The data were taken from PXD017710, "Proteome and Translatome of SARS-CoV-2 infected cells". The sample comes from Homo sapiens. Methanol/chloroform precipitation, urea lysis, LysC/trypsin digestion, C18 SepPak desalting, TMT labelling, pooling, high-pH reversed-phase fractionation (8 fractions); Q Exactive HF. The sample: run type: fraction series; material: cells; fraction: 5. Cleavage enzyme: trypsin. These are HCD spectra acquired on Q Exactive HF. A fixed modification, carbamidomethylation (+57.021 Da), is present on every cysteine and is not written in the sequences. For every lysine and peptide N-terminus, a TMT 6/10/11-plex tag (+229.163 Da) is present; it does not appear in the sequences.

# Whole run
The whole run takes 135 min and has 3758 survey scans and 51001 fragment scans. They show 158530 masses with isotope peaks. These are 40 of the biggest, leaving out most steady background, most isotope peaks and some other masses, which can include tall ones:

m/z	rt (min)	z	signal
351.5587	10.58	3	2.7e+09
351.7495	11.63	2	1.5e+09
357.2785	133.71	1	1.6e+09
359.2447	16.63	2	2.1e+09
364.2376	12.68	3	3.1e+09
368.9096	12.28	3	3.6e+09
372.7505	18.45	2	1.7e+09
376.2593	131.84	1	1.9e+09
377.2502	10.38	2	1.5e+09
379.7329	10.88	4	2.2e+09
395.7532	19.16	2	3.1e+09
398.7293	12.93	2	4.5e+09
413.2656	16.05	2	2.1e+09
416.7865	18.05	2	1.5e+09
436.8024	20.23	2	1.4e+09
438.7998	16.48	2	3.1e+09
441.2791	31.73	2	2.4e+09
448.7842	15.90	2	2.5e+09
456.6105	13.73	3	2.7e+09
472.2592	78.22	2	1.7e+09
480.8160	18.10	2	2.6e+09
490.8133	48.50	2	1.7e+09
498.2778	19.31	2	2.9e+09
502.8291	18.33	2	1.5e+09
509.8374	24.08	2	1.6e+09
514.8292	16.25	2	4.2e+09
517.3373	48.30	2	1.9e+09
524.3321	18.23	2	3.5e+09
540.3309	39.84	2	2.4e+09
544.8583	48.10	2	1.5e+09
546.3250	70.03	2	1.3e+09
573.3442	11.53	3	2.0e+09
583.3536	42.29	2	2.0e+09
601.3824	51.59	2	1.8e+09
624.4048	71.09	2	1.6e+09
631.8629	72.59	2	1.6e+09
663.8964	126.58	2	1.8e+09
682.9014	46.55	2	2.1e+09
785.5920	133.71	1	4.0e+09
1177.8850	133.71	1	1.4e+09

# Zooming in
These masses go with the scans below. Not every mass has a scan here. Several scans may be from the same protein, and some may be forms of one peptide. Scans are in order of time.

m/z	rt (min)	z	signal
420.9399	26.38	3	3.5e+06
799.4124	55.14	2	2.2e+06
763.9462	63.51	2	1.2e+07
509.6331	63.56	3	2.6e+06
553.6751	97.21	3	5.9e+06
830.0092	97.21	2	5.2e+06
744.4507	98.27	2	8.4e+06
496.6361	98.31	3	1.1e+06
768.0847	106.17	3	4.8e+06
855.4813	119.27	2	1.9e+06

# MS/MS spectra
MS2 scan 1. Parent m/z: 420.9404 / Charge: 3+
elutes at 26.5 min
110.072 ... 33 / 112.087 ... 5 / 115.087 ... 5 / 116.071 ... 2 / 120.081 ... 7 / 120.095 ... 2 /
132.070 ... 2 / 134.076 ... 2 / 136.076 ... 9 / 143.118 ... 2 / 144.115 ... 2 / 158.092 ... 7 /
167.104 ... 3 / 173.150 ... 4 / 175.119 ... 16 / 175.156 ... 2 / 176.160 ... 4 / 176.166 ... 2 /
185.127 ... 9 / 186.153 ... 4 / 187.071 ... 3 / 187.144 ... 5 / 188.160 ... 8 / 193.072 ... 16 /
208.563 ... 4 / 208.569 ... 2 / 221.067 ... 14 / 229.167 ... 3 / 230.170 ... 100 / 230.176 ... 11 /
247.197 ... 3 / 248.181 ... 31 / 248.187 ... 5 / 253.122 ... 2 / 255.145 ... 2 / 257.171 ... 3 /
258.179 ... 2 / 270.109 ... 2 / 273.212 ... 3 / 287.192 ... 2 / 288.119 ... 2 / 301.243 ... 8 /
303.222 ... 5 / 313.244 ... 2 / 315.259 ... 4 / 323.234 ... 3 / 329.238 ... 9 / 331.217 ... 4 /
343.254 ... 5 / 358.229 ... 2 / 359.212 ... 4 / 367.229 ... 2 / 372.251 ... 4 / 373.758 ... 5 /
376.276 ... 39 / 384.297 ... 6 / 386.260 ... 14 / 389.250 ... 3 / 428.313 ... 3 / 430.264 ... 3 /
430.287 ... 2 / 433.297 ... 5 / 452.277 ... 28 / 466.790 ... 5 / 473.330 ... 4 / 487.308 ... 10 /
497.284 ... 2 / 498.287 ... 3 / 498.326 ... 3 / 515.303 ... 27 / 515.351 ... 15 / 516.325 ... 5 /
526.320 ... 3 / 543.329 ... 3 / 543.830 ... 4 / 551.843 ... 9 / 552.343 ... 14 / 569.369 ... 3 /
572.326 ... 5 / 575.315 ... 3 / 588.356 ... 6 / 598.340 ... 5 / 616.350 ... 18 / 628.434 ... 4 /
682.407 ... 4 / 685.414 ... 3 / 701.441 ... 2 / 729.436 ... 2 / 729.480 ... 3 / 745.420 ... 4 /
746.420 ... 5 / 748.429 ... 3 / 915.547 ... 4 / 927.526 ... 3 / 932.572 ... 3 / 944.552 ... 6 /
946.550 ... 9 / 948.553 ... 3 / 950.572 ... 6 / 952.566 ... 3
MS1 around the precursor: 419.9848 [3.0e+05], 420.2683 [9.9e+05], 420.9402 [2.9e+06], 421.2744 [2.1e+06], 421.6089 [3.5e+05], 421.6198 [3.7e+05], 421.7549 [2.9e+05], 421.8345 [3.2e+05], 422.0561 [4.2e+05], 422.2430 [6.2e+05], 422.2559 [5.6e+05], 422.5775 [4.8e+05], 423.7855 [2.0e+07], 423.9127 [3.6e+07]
Best match: VGETIRK (confidence 98%)
Source protein: Sodium-dependent phosphate transporter 2 (SLC20A2, Q08357)
Fragment ions: 376.28 = y_1; 323.23 = y_3(2+); 373.76 = y_4(2+); 932.57 = y_6; 466.79 = y_6(2+); 329.24 = b_1; 386.26 = b_2; 515.30 = b_3; 616.35 = b_4; 729.44 = b_5; 515.35 = y_2-17; 258.18 = y_2-17(2+); 628.43 = y_3-17; 729.48 = y_4-17; 915.55 = y_6-17; 598.34 = b_4-18; 301.24 = a_1; 487.31 = a_3; 588.36 = a_4; 701.44 = a_5; 270.11 = GET-18 internal; 288.12 = GET internal; 112.09 = imm R-17; 230.17 = intact tag

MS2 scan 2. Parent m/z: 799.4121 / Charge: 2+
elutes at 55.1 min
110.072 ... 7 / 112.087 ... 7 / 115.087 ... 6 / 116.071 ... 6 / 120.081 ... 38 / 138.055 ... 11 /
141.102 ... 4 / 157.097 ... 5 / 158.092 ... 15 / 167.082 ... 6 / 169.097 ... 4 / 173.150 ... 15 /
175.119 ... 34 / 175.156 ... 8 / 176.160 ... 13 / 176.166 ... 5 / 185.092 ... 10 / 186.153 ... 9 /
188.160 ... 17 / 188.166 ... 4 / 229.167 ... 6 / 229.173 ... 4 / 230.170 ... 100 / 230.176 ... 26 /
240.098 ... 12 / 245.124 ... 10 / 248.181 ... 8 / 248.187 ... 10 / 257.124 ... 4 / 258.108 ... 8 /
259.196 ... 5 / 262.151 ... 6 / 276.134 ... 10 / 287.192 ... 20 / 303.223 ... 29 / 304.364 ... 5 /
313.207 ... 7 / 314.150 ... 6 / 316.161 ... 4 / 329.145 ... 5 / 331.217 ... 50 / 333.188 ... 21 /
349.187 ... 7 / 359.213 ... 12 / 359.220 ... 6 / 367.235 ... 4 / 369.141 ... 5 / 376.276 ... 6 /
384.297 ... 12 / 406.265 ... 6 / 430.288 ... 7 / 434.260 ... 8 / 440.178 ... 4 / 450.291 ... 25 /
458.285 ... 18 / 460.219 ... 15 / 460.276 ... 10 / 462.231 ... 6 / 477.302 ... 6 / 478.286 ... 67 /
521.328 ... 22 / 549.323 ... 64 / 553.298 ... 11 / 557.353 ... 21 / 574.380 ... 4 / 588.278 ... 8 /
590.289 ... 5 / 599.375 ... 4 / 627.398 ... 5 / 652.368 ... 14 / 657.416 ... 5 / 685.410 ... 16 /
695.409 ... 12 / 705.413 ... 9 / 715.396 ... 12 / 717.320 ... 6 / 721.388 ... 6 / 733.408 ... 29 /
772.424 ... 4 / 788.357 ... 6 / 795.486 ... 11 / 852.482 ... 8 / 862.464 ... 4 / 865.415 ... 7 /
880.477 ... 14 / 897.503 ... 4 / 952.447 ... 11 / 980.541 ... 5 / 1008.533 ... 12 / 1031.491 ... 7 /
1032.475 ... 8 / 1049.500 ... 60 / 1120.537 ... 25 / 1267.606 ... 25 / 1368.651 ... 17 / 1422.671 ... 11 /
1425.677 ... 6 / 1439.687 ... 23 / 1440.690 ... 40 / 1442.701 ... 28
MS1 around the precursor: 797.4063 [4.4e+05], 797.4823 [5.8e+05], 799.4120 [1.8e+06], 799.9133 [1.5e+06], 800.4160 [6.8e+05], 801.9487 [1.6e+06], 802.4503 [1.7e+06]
Best match: TFAPSFQQEASR (confidence 99%)
Source protein: CUB domain-containing protein 1 (CDCP1, Q9H5V8)
Fragment ions: 175.12 = y_1; 262.15 = y_2; 333.19 = y_3; 462.23 = y_4; 590.29 = y_5; 865.42 = y_7; 952.45 = y_8; 1049.50 = y_9; 1120.54 = y_10; 1267.61 = y_11; 331.22 = b_1; 478.29 = b_2; 549.32 = b_3; 733.41 = b_5; 880.48 = b_6; 1008.53 = b_7; 158.09 = y_1-17; 245.12 = y_2-17; 316.16 = y_3-17; 1031.49 = y_9-18; 1032.48 = y_9-17; 460.28 = b_2-18; 715.40 = b_5-18; 862.46 = b_6-18; 303.22 = a_1; 450.29 = a_2; 521.33 = a_3; 705.41 = a_5; 852.48 = a_6; 980.54 = a_7; 141.10 = AP-28 internal; 157.10 = PS-28 internal; 167.08 = PS-18 internal; 169.10 = AP internal; 185.09 = PS internal; 240.10 = QE-18 internal; 257.12 = QQ internal; 258.11 = QE internal; 276.13 = FQ internal; 329.15 = QEA internal; 460.22 = PSFQ internal; 588.28 = PSFQQ internal; 717.32 = PSFQQE internal; 112.09 = imm R-17; 120.08 = imm F; 230.17 = intact tag

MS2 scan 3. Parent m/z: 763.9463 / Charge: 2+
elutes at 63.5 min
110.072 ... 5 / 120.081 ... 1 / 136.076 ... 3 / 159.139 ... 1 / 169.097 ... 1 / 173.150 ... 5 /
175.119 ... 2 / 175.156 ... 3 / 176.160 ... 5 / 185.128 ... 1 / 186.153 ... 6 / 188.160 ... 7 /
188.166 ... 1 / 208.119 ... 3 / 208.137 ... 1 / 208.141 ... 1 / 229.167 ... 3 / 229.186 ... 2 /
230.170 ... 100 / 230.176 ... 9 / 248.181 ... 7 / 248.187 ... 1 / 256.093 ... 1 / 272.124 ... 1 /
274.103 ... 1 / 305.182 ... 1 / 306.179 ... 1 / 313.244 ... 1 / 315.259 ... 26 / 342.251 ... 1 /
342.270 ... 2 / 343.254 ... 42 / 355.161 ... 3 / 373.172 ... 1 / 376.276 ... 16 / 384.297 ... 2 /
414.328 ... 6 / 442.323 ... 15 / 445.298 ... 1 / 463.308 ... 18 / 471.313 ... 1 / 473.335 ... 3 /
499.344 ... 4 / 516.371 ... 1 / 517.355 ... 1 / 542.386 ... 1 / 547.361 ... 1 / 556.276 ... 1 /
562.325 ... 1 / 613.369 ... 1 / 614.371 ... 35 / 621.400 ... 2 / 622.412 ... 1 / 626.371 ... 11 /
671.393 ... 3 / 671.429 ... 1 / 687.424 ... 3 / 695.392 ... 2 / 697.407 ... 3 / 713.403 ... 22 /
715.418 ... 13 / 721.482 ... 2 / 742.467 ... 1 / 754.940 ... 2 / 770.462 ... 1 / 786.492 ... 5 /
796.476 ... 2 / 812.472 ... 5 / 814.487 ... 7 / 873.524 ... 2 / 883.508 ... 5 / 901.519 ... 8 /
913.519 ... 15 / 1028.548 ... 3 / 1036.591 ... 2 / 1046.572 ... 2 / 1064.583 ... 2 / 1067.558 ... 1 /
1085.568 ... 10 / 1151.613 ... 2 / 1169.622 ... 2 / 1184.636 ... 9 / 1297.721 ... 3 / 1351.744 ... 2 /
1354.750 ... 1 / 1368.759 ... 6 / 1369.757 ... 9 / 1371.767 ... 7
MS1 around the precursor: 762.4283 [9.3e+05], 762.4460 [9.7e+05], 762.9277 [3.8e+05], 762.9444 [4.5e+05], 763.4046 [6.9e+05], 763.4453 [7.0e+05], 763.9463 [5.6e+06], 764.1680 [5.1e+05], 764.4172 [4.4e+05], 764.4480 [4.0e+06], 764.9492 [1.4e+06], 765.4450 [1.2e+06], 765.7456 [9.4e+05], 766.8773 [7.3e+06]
Best match: LVGDTVSYSK (confidence 99%)
Source protein: Sodium-dependent phosphate transporter 2 (SLC20A2, Q08357)
Fragment ions: 376.28 = y_1; 463.31 = y_2; 626.37 = y_3; 713.40 = y_4; 812.47 = y_5; 913.52 = y_6; 1028.55 = y_7; 1085.57 = y_8; 1184.64 = y_9; 343.25 = b_1; 442.32 = b_2; 499.34 = b_3; 614.37 = b_4; 715.42 = b_5; 814.49 = b_6; 901.52 = b_7; 1064.58 = b_8; 1151.61 = b_9; 445.30 = y_2-18; 695.39 = y_4-18; 1067.56 = y_8-18; 697.41 = b_5-18; 796.48 = b_6-18; 883.51 = b_7-18; 1046.57 = b_8-18; 315.26 = a_1; 414.33 = a_2; 687.42 = a_5; 786.49 = a_6; 873.52 = a_7; 1036.59 = a_8; 754.94 = precursor-18(2+); 256.09 = GDT-18 internal; 272.12 = VGD internal; 274.10 = GDT internal; 373.17 = VGDT internal; 136.08 = imm Y; 230.17 = intact tag

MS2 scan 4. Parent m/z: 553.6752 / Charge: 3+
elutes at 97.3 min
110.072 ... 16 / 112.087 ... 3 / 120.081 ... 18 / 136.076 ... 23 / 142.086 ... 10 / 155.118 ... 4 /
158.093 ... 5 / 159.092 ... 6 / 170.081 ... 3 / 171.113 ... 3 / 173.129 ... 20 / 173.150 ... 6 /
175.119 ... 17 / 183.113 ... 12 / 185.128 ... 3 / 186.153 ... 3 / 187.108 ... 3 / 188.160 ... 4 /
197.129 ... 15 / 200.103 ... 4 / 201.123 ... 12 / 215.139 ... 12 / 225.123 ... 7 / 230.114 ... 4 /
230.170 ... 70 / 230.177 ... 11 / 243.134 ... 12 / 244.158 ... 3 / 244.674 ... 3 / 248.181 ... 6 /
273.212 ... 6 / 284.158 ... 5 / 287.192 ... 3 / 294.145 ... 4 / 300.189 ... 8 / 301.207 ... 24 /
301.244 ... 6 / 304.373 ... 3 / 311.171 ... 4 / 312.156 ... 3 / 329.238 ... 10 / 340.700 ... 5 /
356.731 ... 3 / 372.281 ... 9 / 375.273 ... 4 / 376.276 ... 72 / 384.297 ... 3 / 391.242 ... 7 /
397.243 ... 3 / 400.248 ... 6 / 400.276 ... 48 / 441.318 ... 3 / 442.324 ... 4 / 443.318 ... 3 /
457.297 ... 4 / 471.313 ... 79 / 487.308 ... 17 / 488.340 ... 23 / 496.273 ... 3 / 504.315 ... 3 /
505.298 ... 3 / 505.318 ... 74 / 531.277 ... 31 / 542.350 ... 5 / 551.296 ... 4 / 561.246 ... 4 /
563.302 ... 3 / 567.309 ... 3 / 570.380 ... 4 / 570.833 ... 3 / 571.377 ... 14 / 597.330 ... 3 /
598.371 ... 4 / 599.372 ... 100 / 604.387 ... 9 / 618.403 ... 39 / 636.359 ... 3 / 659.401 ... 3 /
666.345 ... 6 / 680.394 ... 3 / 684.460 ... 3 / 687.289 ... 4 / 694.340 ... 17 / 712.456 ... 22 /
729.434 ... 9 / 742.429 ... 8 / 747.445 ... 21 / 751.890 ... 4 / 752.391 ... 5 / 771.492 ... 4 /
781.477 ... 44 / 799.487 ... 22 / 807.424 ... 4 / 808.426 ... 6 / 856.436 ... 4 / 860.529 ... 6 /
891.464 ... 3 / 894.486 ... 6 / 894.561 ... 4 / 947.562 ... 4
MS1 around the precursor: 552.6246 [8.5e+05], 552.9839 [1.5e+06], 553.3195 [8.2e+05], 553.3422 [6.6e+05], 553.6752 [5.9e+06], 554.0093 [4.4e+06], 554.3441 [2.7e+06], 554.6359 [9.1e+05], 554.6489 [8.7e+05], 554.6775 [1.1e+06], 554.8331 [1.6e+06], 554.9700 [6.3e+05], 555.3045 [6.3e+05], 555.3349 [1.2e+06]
Best match: AVAQLSLELEK (confidence 99%)
Source protein: Coiled-coil domain-containing protein 127 (CCDC127, Q96BQ5)
Fragment ions: 376.28 = y_1; 505.32 = y_2; 618.40 = y_3; 747.45 = y_4; 860.53 = y_5; 947.56 = y_6; 301.21 = b_1; 400.28 = b_2; 471.31 = b_3; 599.37 = b_4; 712.46 = b_5; 799.49 = b_6; 487.31 = y_2-18; 244.16 = y_2-18(2+); 729.43 = y_4-18; 781.48 = b_6-18; 894.56 = b_7-18; 273.21 = a_1; 372.28 = a_2; 443.32 = a_3; 571.38 = a_4; 684.46 = a_5; 771.49 = a_6; 171.11 = VA internal; 173.13 = LS-28 internal; 183.11 = LS-18 internal; 200.10 = AQ internal; 201.12 = LS internal; 215.14 = LE-28 internal; 225.12 = LE-18 internal; 243.13 = LE internal; 230.17 = intact tag

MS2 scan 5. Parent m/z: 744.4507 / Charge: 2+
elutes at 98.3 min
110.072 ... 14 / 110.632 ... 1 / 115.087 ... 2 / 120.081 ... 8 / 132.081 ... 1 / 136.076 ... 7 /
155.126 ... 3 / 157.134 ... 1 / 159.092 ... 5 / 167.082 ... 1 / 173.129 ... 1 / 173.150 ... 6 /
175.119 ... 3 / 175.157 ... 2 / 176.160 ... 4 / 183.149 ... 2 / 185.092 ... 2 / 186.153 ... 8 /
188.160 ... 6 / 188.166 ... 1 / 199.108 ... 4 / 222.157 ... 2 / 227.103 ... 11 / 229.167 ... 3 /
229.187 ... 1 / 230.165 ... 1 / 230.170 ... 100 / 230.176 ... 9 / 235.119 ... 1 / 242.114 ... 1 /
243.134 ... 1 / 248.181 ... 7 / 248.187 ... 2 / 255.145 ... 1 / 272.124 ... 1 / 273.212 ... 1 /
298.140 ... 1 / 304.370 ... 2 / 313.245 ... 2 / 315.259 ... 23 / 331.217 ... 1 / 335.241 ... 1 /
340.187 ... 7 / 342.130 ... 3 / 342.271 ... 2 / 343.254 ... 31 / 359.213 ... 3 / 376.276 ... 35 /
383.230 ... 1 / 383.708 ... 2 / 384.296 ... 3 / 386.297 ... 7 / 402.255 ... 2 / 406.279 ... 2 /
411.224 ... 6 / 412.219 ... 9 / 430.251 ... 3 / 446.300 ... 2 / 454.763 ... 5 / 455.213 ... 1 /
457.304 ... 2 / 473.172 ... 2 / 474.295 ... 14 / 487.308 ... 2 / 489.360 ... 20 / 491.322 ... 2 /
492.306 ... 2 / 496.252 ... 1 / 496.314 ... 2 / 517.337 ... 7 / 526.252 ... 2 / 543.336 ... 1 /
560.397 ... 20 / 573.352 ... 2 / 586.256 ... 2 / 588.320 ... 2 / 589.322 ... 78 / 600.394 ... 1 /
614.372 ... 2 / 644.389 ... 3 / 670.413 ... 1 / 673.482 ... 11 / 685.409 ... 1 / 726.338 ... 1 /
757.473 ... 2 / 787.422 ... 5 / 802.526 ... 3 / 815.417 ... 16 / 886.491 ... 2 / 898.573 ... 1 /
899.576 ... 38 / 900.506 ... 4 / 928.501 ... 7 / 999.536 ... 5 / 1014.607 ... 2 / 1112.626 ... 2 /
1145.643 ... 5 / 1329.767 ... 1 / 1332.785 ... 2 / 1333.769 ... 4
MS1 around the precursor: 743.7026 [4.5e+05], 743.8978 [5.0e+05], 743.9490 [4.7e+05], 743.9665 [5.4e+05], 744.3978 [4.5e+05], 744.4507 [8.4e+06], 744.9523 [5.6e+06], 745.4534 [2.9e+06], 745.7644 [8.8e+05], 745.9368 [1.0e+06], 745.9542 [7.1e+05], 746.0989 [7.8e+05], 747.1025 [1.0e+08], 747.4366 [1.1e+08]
Best match: IMDPEIALK (confidence 99%)
Source protein: Cleavage stimulation factor subunit 2 tau variant (CSTF2T, Q9H0L4)
Fragment ions: 376.28 = y_1; 489.36 = y_2; 560.40 = y_3; 673.48 = y_4; 802.53 = y_5; 899.58 = y_6; 1014.61 = y_7; 1145.64 = y_8; 343.25 = b_1; 474.30 = b_2; 589.32 = b_3; 815.42 = b_5; 928.50 = b_6; 999.54 = b_7; 1112.63 = b_8; 315.26 = a_1; 446.30 = a_2; 787.42 = a_5; 900.51 = a_6; 199.11 = PE-28 internal; 227.10 = PE internal; 243.13 = EI internal; 340.19 = PEI internal; 342.13 = DPE internal; 411.22 = PEIA internal; 455.21 = DPEI internal; 473.17 = MDPE internal; 230.17 = intact tag

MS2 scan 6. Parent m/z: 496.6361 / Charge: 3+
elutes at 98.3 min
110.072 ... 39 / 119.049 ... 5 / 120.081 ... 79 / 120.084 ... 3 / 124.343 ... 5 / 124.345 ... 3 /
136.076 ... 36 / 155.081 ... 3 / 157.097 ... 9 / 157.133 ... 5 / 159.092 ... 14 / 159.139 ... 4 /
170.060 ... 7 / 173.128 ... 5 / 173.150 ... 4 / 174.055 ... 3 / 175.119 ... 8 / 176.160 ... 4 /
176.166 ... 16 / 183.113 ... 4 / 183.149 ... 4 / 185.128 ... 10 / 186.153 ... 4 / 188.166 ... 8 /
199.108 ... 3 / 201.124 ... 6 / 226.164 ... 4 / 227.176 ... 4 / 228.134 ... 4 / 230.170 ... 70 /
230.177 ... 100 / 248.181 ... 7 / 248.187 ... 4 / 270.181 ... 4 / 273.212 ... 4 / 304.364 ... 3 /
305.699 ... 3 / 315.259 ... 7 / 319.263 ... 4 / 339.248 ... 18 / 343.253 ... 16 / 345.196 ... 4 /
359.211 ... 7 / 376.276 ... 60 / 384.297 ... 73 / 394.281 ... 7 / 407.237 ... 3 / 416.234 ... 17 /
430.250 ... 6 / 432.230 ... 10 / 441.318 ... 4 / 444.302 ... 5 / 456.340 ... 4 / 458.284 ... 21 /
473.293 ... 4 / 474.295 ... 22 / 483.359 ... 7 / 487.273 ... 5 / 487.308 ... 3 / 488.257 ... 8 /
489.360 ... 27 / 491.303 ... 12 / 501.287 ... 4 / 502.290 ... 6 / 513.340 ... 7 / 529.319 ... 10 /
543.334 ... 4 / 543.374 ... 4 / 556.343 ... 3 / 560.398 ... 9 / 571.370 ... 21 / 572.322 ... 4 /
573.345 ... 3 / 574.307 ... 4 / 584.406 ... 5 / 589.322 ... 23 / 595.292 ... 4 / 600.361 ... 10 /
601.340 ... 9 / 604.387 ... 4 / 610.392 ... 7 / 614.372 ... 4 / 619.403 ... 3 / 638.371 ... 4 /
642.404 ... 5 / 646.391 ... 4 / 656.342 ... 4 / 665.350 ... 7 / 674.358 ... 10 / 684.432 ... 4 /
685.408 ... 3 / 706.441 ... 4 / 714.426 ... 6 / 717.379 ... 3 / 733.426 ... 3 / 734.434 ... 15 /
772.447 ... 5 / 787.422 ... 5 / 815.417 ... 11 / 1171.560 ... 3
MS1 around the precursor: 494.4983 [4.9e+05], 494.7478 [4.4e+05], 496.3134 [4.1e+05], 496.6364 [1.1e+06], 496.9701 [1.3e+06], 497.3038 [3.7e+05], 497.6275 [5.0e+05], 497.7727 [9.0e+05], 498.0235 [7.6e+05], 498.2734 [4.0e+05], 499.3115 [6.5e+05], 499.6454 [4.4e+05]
The same neutral mass as scan 5, at another charge and at about the same time. The peaks in common include scan 5's b_1, b_2, b_3, b_5, y_1, y_2 and y_3.
Best match: IMDPEIALK (confidence 99%)
Source protein: Cleavage stimulation factor subunit 2 tau variant (CSTF2T, Q9H0L4)
Fragment ions: 376.28 = y_1; 489.36 = y_2; 560.40 = y_3; 343.25 = b_1; 474.30 = b_2; 589.32 = b_3; 815.42 = b_5; 543.37 = y_3-17; 315.26 = a_1; 787.42 = a_5; 230.17 = intact tag

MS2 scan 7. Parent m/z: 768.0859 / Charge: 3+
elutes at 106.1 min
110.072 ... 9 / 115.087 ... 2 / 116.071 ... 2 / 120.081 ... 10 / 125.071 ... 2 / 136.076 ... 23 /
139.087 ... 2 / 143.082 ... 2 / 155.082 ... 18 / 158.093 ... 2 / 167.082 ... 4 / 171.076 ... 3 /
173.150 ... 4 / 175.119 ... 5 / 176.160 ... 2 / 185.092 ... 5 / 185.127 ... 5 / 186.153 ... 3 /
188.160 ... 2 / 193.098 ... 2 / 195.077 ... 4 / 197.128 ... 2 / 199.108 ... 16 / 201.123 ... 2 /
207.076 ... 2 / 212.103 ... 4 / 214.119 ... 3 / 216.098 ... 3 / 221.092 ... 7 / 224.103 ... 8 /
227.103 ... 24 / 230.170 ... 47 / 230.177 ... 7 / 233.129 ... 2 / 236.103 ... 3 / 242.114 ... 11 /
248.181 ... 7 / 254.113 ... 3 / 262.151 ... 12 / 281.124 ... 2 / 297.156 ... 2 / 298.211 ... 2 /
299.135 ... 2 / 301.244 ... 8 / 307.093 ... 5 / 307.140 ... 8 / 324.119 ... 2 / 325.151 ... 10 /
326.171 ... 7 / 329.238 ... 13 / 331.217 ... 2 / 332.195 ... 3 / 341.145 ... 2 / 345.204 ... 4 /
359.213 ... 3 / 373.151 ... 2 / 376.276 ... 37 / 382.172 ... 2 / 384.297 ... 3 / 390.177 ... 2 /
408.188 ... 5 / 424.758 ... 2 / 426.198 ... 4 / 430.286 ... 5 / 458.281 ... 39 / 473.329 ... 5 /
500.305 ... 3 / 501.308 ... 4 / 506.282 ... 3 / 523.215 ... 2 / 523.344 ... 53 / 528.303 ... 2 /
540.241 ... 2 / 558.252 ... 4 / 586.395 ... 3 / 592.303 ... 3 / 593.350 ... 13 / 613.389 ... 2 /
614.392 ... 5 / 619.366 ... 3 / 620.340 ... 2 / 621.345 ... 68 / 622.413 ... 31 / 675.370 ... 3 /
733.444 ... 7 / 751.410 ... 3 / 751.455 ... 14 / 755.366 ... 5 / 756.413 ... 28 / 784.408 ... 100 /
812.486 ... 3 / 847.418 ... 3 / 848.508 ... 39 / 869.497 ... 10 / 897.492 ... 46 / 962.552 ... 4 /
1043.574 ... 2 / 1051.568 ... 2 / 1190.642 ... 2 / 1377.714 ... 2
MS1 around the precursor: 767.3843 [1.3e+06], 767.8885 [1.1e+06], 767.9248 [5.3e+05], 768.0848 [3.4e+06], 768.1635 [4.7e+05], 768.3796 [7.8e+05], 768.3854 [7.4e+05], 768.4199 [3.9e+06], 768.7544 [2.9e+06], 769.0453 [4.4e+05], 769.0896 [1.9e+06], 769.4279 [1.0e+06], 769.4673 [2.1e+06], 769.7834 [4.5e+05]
Best match: VEYYIPGSTTNPEVFK (confidence 99%)
Source protein: CUB domain-containing protein 1 (CDCP1, Q9H5V8)
Fragment ions: 376.28 = y_1; 523.34 = y_2; 622.41 = y_3; 751.46 = y_4; 848.51 = y_5; 424.76 = y_5(2+); 962.55 = y_6; 329.24 = b_1; 458.28 = b_2; 621.35 = b_3; 784.41 = b_4; 897.49 = b_5; 1051.57 = b_7; 733.44 = y_4-18; 751.41 = y_12-17(2+); 301.24 = a_1; 430.29 = a_2; 593.35 = a_3; 756.41 = a_4; 869.50 = a_5; 155.08 = PG internal; 199.11 = PE-28 internal; 212.10 = NP internal; 216.10 = TN internal; 224.10 = PGS-18 internal; 227.10 = PE internal; 242.11 = PGS internal; 326.17 = PEV internal; 341.15 = NPE internal; 558.25 = PGSTTN internal; 120.08 = imm F; 136.08 = imm Y; 230.17 = intact tag

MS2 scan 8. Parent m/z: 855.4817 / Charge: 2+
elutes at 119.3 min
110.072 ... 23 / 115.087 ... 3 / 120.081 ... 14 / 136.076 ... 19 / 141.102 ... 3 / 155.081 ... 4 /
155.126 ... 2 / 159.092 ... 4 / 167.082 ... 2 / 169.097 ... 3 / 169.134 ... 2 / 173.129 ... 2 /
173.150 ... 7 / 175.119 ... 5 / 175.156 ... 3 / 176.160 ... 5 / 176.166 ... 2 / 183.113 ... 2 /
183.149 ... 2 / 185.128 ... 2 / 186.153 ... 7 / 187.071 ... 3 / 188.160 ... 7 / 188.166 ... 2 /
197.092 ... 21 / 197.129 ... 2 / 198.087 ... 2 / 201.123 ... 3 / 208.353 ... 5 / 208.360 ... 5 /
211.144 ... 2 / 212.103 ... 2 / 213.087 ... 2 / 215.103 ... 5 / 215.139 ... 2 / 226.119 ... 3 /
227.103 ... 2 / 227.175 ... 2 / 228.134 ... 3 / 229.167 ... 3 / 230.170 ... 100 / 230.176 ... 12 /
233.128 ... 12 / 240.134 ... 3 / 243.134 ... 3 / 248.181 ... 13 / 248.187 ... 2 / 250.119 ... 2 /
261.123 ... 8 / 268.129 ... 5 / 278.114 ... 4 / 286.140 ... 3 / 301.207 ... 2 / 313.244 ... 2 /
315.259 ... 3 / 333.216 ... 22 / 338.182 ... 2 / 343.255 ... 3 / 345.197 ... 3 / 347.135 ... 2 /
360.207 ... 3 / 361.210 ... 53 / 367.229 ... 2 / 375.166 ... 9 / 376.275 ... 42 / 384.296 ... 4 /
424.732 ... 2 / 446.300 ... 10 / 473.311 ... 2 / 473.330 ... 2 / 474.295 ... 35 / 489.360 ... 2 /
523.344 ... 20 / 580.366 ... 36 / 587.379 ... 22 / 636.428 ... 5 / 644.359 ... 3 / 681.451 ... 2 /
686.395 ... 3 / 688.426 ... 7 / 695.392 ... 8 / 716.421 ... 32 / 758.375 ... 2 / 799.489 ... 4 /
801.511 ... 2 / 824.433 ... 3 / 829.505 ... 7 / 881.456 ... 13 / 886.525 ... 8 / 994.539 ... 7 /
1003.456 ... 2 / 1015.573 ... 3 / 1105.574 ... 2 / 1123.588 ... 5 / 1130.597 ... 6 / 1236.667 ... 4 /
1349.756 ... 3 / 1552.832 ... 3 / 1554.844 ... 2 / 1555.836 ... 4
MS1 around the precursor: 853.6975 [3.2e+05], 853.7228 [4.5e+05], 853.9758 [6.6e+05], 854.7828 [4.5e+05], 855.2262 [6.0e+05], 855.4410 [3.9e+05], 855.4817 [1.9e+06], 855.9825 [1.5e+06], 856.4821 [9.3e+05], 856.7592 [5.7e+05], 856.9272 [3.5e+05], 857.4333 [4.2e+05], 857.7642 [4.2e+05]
Best match: MILELGEDGFK (confidence 99%)
Source protein: Mitochondrial genome maintenance exonuclease 1 (MGME1, Q9BQP7)
Fragment ions: 376.28 = y_1; 523.34 = y_2; 580.37 = y_3; 695.39 = y_4; 824.43 = y_5; 881.46 = y_6; 994.54 = y_7; 1123.59 = y_8; 1236.67 = y_9; 1349.76 = y_10; 361.21 = b_1; 474.30 = b_2; 587.38 = b_3; 716.42 = b_4; 829.51 = b_5; 886.53 = b_6; 1015.57 = b_7; 1130.60 = b_8; 1105.57 = y_8-18; 333.22 = a_1; 446.30 = a_2; 688.43 = a_4; 801.51 = a_5; 187.07 = GE internal; 215.14 = LE-28 internal; 227.18 = IL internal; 243.13 = LE internal; 120.08 = imm F; 230.17 = intact tag

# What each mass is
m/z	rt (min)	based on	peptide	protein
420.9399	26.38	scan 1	VGETIRK	SLC20A2
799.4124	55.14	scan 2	TFAPSFQQEASR	CDCP1
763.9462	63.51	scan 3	LVGDTVSYSK	SLC20A2
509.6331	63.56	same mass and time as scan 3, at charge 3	LVGDTVSYSK	SLC20A2
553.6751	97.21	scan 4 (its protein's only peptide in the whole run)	AVAQLSLELEK	CCDC127 (rests on one peptide)
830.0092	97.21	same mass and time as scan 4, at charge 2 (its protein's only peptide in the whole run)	AVAQLSLELEK	CCDC127 (rests on one peptide)
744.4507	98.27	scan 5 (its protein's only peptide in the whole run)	IMDPEIALK	CSTF2T (rests on one peptide)
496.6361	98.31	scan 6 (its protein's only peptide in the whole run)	IMDPEIALK	CSTF2T (rests on one peptide)
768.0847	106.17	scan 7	VEYYIPGSTTNPEVFK	CDCP1
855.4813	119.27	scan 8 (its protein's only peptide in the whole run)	MILELGEDGFK	MGME1 (rests on one peptide)

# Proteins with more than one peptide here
- Scans 1 and 3: 2 peptides of Sodium-dependent phosphate transporter 2 (SLC20A2, Q08357). These scans cover residues 66-72 and 416-425 of its 652 residues.
- Scans 2 and 7: 2 peptides of CUB domain-containing protein 1 (CDCP1, Q9H5V8). These scans cover residues 281-296 and 519-530 of its 836 residues.